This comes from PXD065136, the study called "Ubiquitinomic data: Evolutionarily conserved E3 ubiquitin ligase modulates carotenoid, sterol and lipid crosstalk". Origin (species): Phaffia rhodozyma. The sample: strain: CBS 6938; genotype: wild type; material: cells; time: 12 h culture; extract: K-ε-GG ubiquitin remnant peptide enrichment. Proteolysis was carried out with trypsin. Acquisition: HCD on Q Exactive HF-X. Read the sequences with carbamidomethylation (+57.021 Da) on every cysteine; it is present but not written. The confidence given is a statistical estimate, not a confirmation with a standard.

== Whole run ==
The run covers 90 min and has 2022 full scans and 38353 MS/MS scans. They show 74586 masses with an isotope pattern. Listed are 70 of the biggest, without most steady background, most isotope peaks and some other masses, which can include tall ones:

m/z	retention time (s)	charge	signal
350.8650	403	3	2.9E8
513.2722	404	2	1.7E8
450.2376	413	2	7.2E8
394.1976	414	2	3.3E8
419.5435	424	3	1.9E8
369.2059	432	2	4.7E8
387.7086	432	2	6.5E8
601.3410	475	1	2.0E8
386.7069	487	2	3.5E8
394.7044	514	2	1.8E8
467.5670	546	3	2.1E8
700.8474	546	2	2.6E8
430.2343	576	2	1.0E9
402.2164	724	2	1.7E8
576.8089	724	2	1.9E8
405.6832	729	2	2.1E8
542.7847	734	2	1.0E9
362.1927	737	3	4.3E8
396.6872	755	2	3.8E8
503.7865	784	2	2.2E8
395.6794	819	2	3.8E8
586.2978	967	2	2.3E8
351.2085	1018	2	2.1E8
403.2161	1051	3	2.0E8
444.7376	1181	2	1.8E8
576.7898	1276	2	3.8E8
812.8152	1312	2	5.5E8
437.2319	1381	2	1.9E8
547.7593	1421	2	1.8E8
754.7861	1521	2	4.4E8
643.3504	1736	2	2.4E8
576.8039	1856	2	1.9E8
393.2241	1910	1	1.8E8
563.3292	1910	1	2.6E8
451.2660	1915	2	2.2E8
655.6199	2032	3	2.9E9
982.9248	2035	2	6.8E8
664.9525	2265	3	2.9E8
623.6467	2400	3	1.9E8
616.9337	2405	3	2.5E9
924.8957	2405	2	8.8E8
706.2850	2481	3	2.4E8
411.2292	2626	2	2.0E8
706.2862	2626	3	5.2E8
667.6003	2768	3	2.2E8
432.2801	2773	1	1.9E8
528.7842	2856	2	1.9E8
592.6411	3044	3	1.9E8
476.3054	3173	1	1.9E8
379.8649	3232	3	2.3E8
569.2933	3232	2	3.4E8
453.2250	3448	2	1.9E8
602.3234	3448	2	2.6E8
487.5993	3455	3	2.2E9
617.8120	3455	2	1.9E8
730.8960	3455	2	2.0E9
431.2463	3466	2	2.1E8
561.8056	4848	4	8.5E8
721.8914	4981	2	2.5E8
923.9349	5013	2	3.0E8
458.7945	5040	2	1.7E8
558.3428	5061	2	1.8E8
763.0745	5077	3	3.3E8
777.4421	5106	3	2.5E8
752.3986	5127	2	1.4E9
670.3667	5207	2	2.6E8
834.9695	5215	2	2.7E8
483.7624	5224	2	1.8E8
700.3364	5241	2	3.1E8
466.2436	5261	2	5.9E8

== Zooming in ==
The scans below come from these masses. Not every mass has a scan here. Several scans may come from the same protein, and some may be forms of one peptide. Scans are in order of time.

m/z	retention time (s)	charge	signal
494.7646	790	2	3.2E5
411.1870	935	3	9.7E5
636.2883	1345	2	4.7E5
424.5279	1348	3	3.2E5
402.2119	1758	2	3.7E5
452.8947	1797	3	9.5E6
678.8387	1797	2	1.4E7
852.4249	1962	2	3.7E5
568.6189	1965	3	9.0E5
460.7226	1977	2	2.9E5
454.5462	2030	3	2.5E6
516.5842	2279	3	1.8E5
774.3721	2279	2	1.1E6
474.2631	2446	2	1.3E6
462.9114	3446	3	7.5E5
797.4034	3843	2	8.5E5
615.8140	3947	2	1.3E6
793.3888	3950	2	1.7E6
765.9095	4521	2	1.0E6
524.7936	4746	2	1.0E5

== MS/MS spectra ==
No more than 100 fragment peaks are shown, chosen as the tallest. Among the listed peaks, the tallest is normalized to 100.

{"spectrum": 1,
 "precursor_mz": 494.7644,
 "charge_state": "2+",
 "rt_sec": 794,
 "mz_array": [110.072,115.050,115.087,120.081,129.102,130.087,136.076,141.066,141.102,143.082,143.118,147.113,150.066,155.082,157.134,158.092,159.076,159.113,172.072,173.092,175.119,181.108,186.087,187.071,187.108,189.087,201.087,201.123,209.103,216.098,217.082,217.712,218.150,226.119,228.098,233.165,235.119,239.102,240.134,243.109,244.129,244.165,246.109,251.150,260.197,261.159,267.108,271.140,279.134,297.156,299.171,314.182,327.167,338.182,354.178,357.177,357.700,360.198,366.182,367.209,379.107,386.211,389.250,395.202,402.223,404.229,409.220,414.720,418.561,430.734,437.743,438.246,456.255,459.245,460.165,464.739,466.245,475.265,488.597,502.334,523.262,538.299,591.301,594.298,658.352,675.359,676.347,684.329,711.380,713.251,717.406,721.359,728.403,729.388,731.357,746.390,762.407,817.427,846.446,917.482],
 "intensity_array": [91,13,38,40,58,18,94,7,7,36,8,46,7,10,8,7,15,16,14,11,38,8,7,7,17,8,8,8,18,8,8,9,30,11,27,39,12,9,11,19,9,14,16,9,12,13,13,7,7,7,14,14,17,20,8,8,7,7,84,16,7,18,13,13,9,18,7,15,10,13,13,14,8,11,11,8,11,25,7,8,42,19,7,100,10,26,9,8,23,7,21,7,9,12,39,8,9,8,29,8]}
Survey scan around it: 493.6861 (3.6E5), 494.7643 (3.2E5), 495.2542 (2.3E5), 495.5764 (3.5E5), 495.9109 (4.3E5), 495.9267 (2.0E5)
Peak assignments: 147.113 (y1) | 218.150 (y2) | 404.229 (y3) | 475.265 (y4) | 717.406 (y5) | 846.446 (y6) | 917.482 (y7) | 459.245 (y7++) | 143.082 (b2) | 129.102 (y1-H2O) | 130.087 (y1-NH3) | 201.123 (y2-NH3) | 414.720 (y6-H2O++) | 115.087 (a2) | 244.129 (a3)
Best match: AAEK[GG]AWAK (0.99)
From: Uncharacterized protein (A0A0F7SJV4, Phaffia rhodozyma)

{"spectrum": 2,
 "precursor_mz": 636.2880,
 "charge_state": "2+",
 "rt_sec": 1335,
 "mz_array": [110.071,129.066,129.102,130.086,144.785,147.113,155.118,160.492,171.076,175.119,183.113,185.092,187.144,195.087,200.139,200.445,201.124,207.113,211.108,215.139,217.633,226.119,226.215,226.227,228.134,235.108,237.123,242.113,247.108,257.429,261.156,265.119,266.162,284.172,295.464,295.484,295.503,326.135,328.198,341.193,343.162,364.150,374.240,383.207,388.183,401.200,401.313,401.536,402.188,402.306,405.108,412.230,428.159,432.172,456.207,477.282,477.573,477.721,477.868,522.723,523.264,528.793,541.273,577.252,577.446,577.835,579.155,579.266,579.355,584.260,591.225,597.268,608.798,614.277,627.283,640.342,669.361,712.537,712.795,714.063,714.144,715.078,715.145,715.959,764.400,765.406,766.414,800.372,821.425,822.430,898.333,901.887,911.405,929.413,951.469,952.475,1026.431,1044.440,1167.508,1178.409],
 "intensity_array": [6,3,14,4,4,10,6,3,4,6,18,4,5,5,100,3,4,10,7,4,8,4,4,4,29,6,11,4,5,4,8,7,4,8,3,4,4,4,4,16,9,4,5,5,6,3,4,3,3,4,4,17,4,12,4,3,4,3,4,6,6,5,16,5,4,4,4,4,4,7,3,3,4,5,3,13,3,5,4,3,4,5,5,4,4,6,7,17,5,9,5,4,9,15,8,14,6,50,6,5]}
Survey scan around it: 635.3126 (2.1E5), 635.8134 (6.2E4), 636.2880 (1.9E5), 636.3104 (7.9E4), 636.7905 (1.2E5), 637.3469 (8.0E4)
Peak assignments: 147.113 (y1) | 284.172 (y2) | 341.193 (y3) | 412.230 (y4) | 541.273 (y5) | 640.342 (y6) | 800.372 (y7) | 929.413 (y8) | 1044.440 (y9) | 522.723 (y9++) | 579.266 (y10++) | 228.134 (b2) | 343.162 (b3) | 129.102 (y1-H2O) | 130.086 (y1-NH3) | 266.162 (y2-H2O) | 523.264 (y5-H2O) | 911.405 (y8-H2O) | 456.207 (y8-H2O++) | 1026.431 (y9-H2O) | 211.108 (b2-NH3) | 326.135 (b3-NH3) | 200.139 (a2) | 627.283 (precursor-H2O++) | 129.066 (internal-AG) | 195.087 (internal-GH) | 405.108 (internal-DEC) | 110.071 (H immonium)
Best match: NLDECVEAGHK (0.99)
From: Adenosine kinase (A0A0F7SSE1, Phaffia rhodozyma)

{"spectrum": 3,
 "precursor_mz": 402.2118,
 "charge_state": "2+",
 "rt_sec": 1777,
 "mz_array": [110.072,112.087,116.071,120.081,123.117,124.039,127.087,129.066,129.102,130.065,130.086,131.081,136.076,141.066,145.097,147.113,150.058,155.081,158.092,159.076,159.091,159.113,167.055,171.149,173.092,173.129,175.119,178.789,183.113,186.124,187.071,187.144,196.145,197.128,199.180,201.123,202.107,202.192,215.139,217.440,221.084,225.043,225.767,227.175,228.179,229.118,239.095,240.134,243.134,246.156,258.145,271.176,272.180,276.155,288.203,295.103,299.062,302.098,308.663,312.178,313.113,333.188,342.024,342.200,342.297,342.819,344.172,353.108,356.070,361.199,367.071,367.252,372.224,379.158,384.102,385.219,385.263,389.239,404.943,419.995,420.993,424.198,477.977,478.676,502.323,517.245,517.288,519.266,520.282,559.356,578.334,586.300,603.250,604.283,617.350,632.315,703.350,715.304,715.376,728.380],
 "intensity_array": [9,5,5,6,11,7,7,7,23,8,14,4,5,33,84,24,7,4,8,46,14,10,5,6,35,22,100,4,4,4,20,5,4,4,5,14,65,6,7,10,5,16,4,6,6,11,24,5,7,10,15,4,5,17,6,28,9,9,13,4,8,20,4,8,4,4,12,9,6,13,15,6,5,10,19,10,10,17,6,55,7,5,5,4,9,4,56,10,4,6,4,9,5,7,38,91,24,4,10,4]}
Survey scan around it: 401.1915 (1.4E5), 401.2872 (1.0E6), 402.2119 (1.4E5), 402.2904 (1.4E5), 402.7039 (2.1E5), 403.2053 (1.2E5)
Peak assignments: 147.113 (y1) | 276.155 (y2) | 389.239 (y3) | 502.323 (y4) | 617.350 (y5) | 187.071 (b2) | 302.098 (b3) | 129.102 (y1-H2O) | 130.086 (y1-NH3) | 258.145 (y2-H2O) | 728.380 (y6-H2O) | 159.076 (a2)
Best match: GEDLLEK (0.85); else something else (0.15)
From: Adenosine kinase (A0A0F7SSE1, Phaffia rhodozyma)

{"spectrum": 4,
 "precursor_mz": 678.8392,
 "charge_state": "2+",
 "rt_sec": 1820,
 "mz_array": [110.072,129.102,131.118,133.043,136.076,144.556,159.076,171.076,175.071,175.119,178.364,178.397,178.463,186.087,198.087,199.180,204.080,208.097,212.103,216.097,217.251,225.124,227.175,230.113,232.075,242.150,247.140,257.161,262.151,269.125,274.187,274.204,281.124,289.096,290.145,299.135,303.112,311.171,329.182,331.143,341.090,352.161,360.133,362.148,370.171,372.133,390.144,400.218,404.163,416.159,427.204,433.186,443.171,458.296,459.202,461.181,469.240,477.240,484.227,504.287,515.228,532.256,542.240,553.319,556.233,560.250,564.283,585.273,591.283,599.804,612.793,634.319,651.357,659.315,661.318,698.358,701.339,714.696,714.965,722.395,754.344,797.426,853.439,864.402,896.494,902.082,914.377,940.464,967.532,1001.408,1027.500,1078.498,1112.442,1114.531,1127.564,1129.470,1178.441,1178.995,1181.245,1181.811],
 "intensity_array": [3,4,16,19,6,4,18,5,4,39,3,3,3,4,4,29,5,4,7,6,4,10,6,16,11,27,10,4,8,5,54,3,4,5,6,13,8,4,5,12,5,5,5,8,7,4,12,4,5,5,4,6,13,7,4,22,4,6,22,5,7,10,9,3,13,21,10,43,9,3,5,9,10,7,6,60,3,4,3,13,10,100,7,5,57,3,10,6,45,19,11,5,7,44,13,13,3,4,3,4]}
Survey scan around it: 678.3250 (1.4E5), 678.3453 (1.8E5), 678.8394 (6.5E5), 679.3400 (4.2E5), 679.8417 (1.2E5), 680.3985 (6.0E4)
Peak assignments: 175.119 (y1) | 290.145 (y2) | 427.204 (y3) | 484.227 (y4) | 585.273 (y5) | 698.358 (y6) | 797.426 (y7) | 896.494 (y8) | 967.532 (y9) | 1127.564 (y10) | 564.283 (y10++) | 599.804 (y11++) | 159.076 (b2) | 230.113 (b3) | 390.144 (b4) | 461.181 (b5) | 560.250 (b6) | 659.315 (b7) | 212.103 (b3-H2O) | 372.133 (b4-H2O) | 443.171 (b5-H2O) | 542.240 (b6-H2O) | 362.148 (a4) | 433.186 (a5) | 532.256 (a6) | 204.080 (internal-AC-CO) | 232.075 (internal-AC) | 289.096 (internal-GAC) | 303.112 (internal-ACA) | 331.143 (internal-CAV) | 360.133 (internal-GACA) | 110.072 (H immonium) | 133.043 (C(cam) immonium)
Best match: TGACAVVITGHDR (0.99)
From: Adenosine kinase (A0A0F7SSE1, Phaffia rhodozyma)

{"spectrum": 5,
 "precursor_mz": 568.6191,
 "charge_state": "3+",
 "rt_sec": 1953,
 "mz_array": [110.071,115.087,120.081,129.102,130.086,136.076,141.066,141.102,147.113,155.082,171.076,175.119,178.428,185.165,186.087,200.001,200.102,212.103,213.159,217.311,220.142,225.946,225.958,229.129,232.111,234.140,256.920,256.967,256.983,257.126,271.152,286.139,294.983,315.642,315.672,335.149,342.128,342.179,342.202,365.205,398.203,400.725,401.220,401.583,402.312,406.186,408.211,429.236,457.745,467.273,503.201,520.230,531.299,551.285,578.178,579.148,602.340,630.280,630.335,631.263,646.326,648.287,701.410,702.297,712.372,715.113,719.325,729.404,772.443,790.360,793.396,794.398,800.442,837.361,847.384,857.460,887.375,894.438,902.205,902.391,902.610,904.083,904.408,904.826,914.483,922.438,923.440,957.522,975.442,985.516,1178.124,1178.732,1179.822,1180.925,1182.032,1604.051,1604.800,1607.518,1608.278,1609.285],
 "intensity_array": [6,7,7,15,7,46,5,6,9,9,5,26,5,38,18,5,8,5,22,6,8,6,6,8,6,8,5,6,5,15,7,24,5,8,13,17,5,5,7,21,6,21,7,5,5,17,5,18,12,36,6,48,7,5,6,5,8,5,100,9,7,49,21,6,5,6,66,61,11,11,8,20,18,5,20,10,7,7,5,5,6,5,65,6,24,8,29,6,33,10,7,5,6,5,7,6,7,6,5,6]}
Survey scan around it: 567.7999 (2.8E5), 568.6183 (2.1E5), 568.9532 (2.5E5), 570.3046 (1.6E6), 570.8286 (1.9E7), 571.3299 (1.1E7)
Peak assignments: 175.119 (y1) | 335.149 (y2) | 406.186 (y3) | 520.230 (y4) | 648.287 (y5) | 719.325 (y6) | 790.360 (y7) | 847.384 (y8) | 904.408 (y9) | 975.442 (y10) | 271.152 (b2) | 467.273 (b4) | 234.140 (b4++) | 630.335 (b5) | 315.672 (b5++) | 729.404 (b6) | 365.205 (b6++) | 800.442 (b7) | 400.725 (b7++) | 857.460 (b8) | 429.236 (b8++) | 914.483 (b9) | 457.745 (b9++) | 985.516 (b10) | 503.201 (y4-NH3) | 631.263 (y5-NH3) | 702.297 (y6-NH3) | 887.375 (y9-NH3) | 712.372 (b6-NH3) | 602.340 (a5) | 701.410 (a6) | 772.443 (a7) | 957.522 (a10) | 186.087 (internal-NA) | 200.102 (internal-AQ) | 212.103 (internal-NP) | 257.126 (internal-AGGA) | 136.076 (Y immonium)
Best match: RNPVYVAGGAAQNACR (0.99)
From: Adenosine kinase (A0A0F7SSE1, Phaffia rhodozyma)

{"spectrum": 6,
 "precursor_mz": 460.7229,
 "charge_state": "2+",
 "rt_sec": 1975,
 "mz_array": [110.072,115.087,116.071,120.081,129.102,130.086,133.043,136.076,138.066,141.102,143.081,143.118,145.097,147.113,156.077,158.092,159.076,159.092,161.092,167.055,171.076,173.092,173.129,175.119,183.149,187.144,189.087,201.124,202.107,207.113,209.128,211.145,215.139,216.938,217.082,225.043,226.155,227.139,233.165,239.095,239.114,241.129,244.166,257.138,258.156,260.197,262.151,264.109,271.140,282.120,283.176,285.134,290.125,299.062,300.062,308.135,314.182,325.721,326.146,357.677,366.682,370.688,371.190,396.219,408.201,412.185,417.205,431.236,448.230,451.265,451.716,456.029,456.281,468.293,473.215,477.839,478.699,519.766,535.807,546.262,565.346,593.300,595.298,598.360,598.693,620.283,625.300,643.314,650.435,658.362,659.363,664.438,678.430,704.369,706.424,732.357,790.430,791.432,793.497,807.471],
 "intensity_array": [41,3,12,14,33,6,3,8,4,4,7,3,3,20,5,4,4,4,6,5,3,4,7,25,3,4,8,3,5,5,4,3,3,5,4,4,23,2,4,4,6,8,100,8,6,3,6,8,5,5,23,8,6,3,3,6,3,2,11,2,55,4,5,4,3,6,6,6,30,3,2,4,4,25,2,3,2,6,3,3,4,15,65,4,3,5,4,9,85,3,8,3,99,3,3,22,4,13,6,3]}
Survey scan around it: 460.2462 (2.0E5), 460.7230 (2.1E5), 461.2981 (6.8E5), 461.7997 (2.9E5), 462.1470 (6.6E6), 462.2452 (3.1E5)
Peak assignments: 175.119 (y1) | 262.151 (y2) | 448.230 (y3) | 595.298 (y4) | 732.357 (y5) | 366.682 (y5++) | 417.205 (y6++) | 189.087 (b2) | 326.146 (b3) | 473.215 (b4) | 158.092 (y1-NH3) | 357.677 (y5-H2O++) | 408.201 (y6-H2O++) | 171.076 (b2-H2O) | 308.135 (b3-H2O) | 161.092 (a2) | 451.716 (precursor-H2O++) | 110.072 (H immonium) | 120.081 (F immonium) | 159.092 (W immonium)
Best match: STHFWSR (0.99)
From: Uncharacterized protein (A0A0F7SJV4, Phaffia rhodozyma)
Looks chimeric with: TRPLPIPK (2+), giving 147.113 (y1) | 244.166 (y2) | 258.156 (b2) | 468.293 (b4) | 565.346 (b5) | 664.438 (y6) | 678.430 (b6)

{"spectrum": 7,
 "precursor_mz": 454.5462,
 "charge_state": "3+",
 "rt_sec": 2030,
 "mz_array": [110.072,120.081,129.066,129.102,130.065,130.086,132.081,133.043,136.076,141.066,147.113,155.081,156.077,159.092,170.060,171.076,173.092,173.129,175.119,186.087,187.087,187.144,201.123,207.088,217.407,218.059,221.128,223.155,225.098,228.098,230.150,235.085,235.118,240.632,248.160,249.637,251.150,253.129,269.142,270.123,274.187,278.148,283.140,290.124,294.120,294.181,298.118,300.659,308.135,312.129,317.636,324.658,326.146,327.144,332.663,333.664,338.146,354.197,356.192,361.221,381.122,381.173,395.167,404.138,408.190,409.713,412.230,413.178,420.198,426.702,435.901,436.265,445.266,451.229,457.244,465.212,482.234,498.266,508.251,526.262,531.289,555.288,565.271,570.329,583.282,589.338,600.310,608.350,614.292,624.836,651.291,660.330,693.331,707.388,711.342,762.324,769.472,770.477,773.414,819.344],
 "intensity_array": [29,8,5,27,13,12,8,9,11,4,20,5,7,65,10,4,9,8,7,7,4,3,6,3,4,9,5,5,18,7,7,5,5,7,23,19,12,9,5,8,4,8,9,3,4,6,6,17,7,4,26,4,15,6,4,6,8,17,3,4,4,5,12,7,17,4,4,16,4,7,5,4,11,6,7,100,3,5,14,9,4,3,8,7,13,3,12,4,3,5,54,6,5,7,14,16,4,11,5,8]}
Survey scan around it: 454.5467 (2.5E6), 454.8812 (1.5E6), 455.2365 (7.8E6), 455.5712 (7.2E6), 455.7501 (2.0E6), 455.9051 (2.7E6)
Peak assignments: 147.113 (y1) | 248.160 (y2) | 408.190 (y3) | 465.212 (y4) | 651.291 (y5) | 326.146 (b3) | 413.178 (b4) | 526.262 (b5) | 583.282 (b6) | 711.342 (b7) | 129.102 (y1-H2O) | 130.086 (y1-NH3) | 230.150 (y2-H2O) | 317.636 (y5-NH3++) | 762.324 (y6-NH3) | 381.173 (y6-H2O++) | 819.344 (y7-NH3) | 171.076 (b2-H2O) | 308.135 (b3-H2O) | 395.167 (b4-H2O) | 508.251 (b5-H2O) | 565.271 (b6-H2O) | 283.140 (b6-H2O++) | 693.331 (b7-H2O) | 498.266 (a5) | 555.288 (a6) | 173.129 (internal-SL-CO) | 186.087 (internal-GQ) | 201.123 (internal-SL) | 207.088 (internal-SH-H2O) | 218.059 (internal-GC) | 225.098 (internal-SH) | 294.120 (internal-SHS-H2O) | 312.129 (internal-SHS) | 404.138 (internal-WGC) | 110.072 (H immonium) | 133.043 (C(cam) immonium) | 159.092 (W immonium)
Best match: TSHSLGQWGCTK (0.99)
From: Uncharacterized protein (A0A0F7SJV4, Phaffia rhodozyma)

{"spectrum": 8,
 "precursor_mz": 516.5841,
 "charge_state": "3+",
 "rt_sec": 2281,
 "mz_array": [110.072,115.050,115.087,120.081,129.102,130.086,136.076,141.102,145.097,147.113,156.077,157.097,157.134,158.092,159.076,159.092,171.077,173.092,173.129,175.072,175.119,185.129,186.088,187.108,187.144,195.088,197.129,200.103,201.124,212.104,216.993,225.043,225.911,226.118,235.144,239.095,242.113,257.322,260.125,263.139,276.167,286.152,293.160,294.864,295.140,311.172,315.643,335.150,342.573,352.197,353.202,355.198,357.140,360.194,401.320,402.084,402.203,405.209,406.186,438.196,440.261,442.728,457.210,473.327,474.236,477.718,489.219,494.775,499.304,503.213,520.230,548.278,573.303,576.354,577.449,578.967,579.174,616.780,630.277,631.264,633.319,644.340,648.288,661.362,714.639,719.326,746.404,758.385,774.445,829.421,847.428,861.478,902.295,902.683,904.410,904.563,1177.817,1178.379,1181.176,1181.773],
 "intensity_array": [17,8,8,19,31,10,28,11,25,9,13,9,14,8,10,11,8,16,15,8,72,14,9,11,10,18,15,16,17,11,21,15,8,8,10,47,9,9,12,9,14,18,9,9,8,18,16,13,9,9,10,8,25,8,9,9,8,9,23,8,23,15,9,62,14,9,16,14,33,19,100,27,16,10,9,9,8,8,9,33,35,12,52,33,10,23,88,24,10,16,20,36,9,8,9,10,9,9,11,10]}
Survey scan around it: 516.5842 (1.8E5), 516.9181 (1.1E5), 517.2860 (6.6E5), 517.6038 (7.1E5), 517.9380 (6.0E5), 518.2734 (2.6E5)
Relative to scan 5, this peptide measures about 156.11 Da lighter. Shared peaks include scan 5's y1, y2, y3, y4, y5, y6 and y9. Shifted by that mass: scan 5's b4 to 311.172 (b3 here), b5 to 474.236 (b4 here), b6 to 573.303 (b5 here), b7 to 644.340 (b6 here), b9 to 758.385 (b8 here).
Peak assignments: 175.119 (y1) | 335.150 (y2) | 406.186 (y3) | 520.230 (y4) | 648.288 (y5) | 719.326 (y6) | 904.410 (y9) | 212.104 (b2) | 311.172 (b3) | 474.236 (b4) | 573.303 (b5) | 644.340 (b6) | 758.385 (b8) | 829.421 (b9) | 158.092 (y1-NH3) | 631.264 (y5-NH3) | 293.160 (b3-H2O) | 457.210 (b4-NH3) | 186.088 (internal-AGG) | 200.103 (internal-GAA) | 360.194 (internal-PVY) | 136.076 (Y immonium)
Best match: NPVYVAGGAAQNACR (0.99)
From: Adenosine kinase (A0A0F7SSE1, Phaffia rhodozyma)
Looks chimeric with: TASLLSNATR (2+), giving 173.092 (b2) | 260.125 (b3) | 276.167 (y2) | 548.278 (y5) | 661.362 (y6) | 774.445 (y7) | 861.478 (y8)

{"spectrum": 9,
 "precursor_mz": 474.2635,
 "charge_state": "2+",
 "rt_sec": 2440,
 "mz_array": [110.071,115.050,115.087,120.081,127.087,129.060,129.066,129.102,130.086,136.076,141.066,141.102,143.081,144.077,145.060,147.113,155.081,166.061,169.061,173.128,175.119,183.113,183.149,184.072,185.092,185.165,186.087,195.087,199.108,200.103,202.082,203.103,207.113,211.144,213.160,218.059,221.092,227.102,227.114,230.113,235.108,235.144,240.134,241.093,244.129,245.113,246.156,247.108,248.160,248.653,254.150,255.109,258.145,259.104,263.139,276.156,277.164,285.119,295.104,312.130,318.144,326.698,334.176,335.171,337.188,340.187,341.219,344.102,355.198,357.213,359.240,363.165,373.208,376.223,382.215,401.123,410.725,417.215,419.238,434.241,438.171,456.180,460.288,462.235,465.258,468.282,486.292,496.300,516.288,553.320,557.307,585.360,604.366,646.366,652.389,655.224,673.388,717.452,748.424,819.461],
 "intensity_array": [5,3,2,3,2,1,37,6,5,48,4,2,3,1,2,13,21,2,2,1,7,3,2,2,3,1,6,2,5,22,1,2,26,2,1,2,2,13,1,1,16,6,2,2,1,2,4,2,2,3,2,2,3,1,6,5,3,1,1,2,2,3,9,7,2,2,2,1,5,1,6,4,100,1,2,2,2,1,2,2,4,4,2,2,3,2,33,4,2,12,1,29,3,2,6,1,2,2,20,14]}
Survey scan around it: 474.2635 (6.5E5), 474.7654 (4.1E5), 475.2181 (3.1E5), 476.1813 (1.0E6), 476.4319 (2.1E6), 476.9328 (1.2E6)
Peak assignments: 147.113 (y1) | 276.156 (y2) | 373.208 (y3) | 486.292 (y4) | 585.360 (y5) | 748.424 (y6) | 819.461 (y7) | 129.066 (b2) | 200.103 (b3) | 363.165 (b4) | 462.235 (b5) | 129.102 (y1-H2O) | 130.086 (y1-NH3) | 258.145 (y2-H2O) | 355.198 (y3-H2O) | 468.282 (y4-H2O) | 557.307 (b6-H2O) | 335.171 (a4) | 434.241 (a5) | 465.258 (precursor-H2O++) | 115.087 (internal-AA-CO) | 143.081 (internal-AA) | 183.149 (internal-LP-CO) | 185.165 (internal-VL-CO) | 199.108 (internal-PE-CO) | 207.113 (internal-AY-CO) | 211.144 (internal-LP) | 213.160 (internal-VL) | 227.102 (internal-PE) | 235.108 (internal-AY) | 235.144 (internal-YV-CO) | 263.139 (internal-YV) | 334.176 (internal-AYV) | 340.187 (internal-LPE) | 376.223 (internal-YVL) | 136.076 (Y immonium)
Best match: GAAYVLPEK (0.99)
From: Adenosine kinase (A0A0F7SSE1, Phaffia rhodozyma)

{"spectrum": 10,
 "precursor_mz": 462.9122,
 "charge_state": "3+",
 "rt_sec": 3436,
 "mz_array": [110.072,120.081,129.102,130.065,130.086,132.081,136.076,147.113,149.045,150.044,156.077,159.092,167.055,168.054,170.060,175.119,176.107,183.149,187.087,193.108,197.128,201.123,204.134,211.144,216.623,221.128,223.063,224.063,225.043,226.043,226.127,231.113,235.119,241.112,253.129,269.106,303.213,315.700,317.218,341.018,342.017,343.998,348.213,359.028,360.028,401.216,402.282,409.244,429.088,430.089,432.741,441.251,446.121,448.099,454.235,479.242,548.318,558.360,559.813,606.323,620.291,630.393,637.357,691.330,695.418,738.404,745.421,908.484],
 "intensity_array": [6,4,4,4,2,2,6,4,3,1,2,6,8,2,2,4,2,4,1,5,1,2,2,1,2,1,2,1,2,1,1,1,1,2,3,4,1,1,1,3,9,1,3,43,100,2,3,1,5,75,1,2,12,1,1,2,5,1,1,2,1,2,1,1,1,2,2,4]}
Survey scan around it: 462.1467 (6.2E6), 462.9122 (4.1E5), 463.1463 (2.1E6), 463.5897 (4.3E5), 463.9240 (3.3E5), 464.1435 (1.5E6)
Peak assignments: 175.119 (y1) | 303.213 (y2) | 402.282 (y3) | 630.393 (y5) | 315.700 (y5++) | 745.421 (y6) | 908.484 (y7) | 559.813 (y9++) | 269.106 (b2) | 479.242 (b4) | 241.112 (a2) | 110.072 (H immonium) | 136.076 (Y immonium)
Best match: HMPIYDDIVKR (0.90)
From: Adenosine kinase (A0A0F7SSE1, Phaffia rhodozyma)

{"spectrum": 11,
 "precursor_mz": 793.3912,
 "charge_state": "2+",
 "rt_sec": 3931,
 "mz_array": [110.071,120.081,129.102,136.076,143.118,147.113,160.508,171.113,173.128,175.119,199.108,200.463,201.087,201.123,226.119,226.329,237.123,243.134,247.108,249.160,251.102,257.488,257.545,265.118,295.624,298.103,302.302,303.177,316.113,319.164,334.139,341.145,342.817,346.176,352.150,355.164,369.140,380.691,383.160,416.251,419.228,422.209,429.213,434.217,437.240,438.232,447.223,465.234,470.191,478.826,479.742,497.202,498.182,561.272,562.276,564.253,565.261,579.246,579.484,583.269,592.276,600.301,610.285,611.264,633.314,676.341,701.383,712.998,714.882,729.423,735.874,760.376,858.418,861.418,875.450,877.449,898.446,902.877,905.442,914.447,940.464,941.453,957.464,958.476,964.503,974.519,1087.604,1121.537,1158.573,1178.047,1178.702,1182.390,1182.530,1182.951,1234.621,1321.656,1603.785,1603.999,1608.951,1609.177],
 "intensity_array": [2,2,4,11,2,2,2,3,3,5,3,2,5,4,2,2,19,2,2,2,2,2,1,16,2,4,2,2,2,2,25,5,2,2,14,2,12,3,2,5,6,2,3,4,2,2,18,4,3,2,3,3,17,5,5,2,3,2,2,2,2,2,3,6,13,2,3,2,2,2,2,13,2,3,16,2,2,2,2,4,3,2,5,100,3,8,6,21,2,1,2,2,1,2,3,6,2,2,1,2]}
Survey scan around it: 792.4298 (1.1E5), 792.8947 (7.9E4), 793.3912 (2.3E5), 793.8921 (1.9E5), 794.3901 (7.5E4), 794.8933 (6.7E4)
Peak assignments: 175.119 (y1) | 564.253 (y4) | 760.376 (y6) | 380.691 (y6++) | 861.418 (y7) | 958.476 (y8) | 479.742 (y8++) | 1121.537 (y9) | 561.272 (y9++) | 1234.621 (y10) | 1321.656 (y11) | 265.118 (b2) | 352.150 (b3) | 465.234 (b4) | 422.209 (y7-H2O++) | 940.464 (y8-H2O) | 941.453 (y8-NH3) | 247.108 (b2-H2O) | 334.139 (b3-H2O) | 447.223 (b4-H2O) | 610.285 (b5-H2O) | 905.442 (b8-H2O) | 237.123 (a2) | 437.240 (a4) | 171.113 (internal-PT-CO) | 173.128 (internal-SL-CO) | 199.108 (internal-PT) | 201.123 (internal-SL) | 251.102 (internal-YS) | 136.076 (Y immonium)
Best match: TYSLYPTPVQTCR (0.99)
From: Dynamitin (A0A0F7SFU8, Phaffia rhodozyma)

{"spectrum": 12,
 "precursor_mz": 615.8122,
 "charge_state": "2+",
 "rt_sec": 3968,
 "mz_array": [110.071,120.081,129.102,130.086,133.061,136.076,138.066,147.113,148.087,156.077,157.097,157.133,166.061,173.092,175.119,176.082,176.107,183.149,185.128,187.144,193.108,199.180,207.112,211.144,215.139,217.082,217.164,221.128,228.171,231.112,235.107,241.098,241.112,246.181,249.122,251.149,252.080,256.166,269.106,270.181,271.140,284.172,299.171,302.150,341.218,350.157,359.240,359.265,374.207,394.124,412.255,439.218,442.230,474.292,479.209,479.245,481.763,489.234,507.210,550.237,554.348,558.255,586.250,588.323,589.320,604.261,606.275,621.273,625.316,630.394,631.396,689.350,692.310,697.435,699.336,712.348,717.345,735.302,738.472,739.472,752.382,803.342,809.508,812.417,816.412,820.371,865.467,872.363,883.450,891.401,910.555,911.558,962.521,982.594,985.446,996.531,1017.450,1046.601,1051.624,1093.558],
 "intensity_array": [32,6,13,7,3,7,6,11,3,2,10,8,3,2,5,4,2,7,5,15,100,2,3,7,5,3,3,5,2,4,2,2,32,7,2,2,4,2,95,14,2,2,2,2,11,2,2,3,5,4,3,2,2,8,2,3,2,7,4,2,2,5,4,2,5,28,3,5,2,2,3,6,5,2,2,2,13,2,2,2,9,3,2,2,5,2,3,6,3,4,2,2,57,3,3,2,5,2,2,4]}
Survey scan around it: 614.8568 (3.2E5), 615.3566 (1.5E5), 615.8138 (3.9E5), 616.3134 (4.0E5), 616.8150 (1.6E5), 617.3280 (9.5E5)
Relative to scan 10, this peptide measures about 156.10 Da lighter. Recurring here: that scan's b2 and b4. Shifted by that mass: that scan's y2 to 147.113 (y1 here), y3 to 246.181 (y2 here), y5 to 474.292 (y4 here), y6 to 589.320 (y5 here), y7 to 752.382 (y6 here).
Peak assignments: 147.113 (y1) | 246.181 (y2) | 359.265 (y3) | 474.292 (y4) | 589.320 (y5) | 752.382 (y6) | 865.467 (y7) | 962.521 (y8) | 481.763 (y8++) | 1093.558 (y9) | 269.106 (b2) | 479.245 (b4) | 872.363 (b7) | 985.446 (b8) | 129.102 (y1-H2O) | 130.086 (y1-NH3) | 228.171 (y2-H2O) | 241.112 (a2) | 183.149 (internal-PI-CO) | 211.144 (internal-PI) | 374.207 (internal-PIY) | 394.124 (internal-YDD) | 489.234 (internal-PIYD) | 507.210 (internal-IYDD) | 604.261 (internal-PIYDD) | 717.345 (internal-PIYDDI) | 110.071 (H immonium) | 136.076 (Y immonium)
Best match: HMPIYDDIVK (0.99)
From: Adenosine kinase (A0A0F7SSE1, Phaffia rhodozyma)

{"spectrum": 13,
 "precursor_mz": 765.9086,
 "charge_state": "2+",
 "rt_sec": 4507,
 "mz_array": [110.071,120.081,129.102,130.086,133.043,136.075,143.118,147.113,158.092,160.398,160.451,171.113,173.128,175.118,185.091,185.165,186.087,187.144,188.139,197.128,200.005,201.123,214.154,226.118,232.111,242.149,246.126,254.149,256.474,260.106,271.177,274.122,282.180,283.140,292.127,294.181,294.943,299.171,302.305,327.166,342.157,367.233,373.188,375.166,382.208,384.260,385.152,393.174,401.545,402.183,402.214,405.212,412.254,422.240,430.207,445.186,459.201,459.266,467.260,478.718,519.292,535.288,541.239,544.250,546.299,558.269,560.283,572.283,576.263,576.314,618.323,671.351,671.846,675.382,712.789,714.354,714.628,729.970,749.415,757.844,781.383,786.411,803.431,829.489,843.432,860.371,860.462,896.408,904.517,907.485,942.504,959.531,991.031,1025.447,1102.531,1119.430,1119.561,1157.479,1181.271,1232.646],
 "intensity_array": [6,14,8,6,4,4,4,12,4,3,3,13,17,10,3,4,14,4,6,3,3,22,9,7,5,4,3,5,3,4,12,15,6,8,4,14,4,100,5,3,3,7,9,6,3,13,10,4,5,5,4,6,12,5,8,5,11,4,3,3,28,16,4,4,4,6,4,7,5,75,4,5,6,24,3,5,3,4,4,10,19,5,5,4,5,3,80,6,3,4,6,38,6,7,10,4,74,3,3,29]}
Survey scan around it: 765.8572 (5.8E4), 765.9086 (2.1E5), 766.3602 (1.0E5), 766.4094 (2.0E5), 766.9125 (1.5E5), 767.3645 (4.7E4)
Peak assignments: 147.113 (y1) | 294.181 (y2) | 422.240 (y3) | 519.292 (y4) | 576.314 (y5) | 675.382 (y6) | 860.462 (y8) | 959.531 (y9) | 1119.561 (y10) | 560.283 (y10++) | 1232.646 (y11) | 171.113 (b2) | 299.171 (b3) | 412.254 (b4) | 572.283 (b5) | 671.351 (b6) | 129.102 (y1-H2O) | 130.086 (y1-NH3) | 405.212 (y3-NH3) | 786.411 (y7-NH3) | 843.432 (y8-NH3) | 942.504 (y9-NH3) | 1102.531 (y10-NH3) | 143.118 (a2) | 271.177 (a3) | 384.260 (a4) | 158.092 (internal-GQ-CO) | 186.087 (internal-GQ) | 214.154 (internal-QI-CO) | 226.118 (internal-PQ) | 232.111 (internal-CV-CO) | 242.149 (internal-QI) | 246.126 (internal-IC-CO) | 254.149 (internal-VGP) | 260.106 (internal-CV) | 274.122 (internal-IC) | 283.140 (internal-GPQ) | 373.188 (internal-ICV) | 382.208 (internal-QVGP) | 402.183 (internal-QIC) | 430.207 (internal-GPQF) | 445.186 (internal-CVGQ) | 459.201 (internal-GQIC) | 120.081 (F immonium) | 133.043 (C(cam) immonium)
Best match: LGQICVGQVGPQFK (0.99)
From: Adenosine kinase (A0A0F7SSE1, Phaffia rhodozyma)

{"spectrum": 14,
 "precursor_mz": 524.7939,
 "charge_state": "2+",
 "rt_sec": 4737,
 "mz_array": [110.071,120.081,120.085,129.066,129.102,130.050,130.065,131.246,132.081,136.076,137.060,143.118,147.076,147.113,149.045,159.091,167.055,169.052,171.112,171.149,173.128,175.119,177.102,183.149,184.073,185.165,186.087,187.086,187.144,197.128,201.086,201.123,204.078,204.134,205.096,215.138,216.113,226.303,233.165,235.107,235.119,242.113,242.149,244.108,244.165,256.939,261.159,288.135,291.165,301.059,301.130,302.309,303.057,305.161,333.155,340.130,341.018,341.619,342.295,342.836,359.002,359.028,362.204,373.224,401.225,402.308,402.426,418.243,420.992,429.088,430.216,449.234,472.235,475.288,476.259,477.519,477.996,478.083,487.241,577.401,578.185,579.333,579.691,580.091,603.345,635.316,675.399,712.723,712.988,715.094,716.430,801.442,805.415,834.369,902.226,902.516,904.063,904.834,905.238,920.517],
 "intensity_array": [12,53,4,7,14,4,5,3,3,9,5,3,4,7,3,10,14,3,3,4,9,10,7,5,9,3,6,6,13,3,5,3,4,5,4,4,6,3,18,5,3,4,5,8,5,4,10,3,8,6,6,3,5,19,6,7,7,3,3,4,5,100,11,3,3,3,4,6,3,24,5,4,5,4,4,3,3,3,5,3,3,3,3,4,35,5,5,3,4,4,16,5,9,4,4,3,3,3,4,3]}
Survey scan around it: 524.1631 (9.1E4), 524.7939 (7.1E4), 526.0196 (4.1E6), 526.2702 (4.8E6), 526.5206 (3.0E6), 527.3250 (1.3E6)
Peak assignments: 147.113 (y1) | 204.134 (y2) | 291.165 (y3) | 362.204 (y4) | 475.288 (y5) | 603.345 (y7) | 716.430 (y8) | 920.517 (y10) | 129.066 (b2) | 186.087 (b3) | 333.155 (b4) | 129.102 (y1-H2O) | 902.516 (y10-H2O) | 305.161 (a4) | 242.149 (internal-LGA) | 120.081 (F immonium)
Best match: AGGFLGALASGK (0.99)
From: Adenosine kinase (A0A0F7SSE1, Phaffia rhodozyma)

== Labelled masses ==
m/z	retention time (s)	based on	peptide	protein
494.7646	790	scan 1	AAEK[GG]AWAK	Uncharacterized protein (A0A0F7SJV4)
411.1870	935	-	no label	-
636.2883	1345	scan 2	NLDECVEAGHK	Adenosine kinase (A0A0F7SSE1)
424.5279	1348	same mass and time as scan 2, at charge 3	NLDECVEAGHK	Adenosine kinase (A0A0F7SSE1)
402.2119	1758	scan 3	GEDLLEK	Adenosine kinase (A0A0F7SSE1)
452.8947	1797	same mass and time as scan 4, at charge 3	TGACAVVITGHDR	Adenosine kinase (A0A0F7SSE1)
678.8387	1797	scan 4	TGACAVVITGHDR	Adenosine kinase (A0A0F7SSE1)
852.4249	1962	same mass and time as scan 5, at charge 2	RNPVYVAGGAAQNACR	Adenosine kinase (A0A0F7SSE1)
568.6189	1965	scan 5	RNPVYVAGGAAQNACR	Adenosine kinase (A0A0F7SSE1)
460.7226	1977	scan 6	STHFWSR	Uncharacterized protein (A0A0F7SJV4)
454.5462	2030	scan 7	TSHSLGQWGCTK	Uncharacterized protein (A0A0F7SJV4)
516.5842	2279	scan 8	NPVYVAGGAAQNACR	Adenosine kinase (A0A0F7SSE1)
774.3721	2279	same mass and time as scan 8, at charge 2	NPVYVAGGAAQNACR	Adenosine kinase (A0A0F7SSE1)
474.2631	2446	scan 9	GAAYVLPEK	Adenosine kinase (A0A0F7SSE1)
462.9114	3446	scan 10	HMPIYDDIVKR	Adenosine kinase (A0A0F7SSE1)
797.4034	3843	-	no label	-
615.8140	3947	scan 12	HMPIYDDIVK	Adenosine kinase (A0A0F7SSE1)
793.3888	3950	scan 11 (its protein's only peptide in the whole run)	TYSLYPTPVQTCR	Dynamitin (A0A0F7SFU8) (rests on one peptide)
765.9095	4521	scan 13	LGQICVGQVGPQFK	Adenosine kinase (A0A0F7SSE1)
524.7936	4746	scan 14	AGGFLGALASGK	Adenosine kinase (A0A0F7SSE1)

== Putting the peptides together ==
- Scans 1, 6 and 7: 3 peptides of Uncharacterized protein (A0A0F7SJV4, Phaffia rhodozyma). These scans cover residues 85-91, 145-152 and 176-187 of its 225 residues.
- Scans 2, 3, 4, 5, 8, 9, 10, 12, 13 and 14: 10 peptides of Adenosine kinase (A0A0F7SSE1, Phaffia rhodozyma). These scans cover residues 20-26, 41-75, 113-125 and 308-344 of its 351 residues.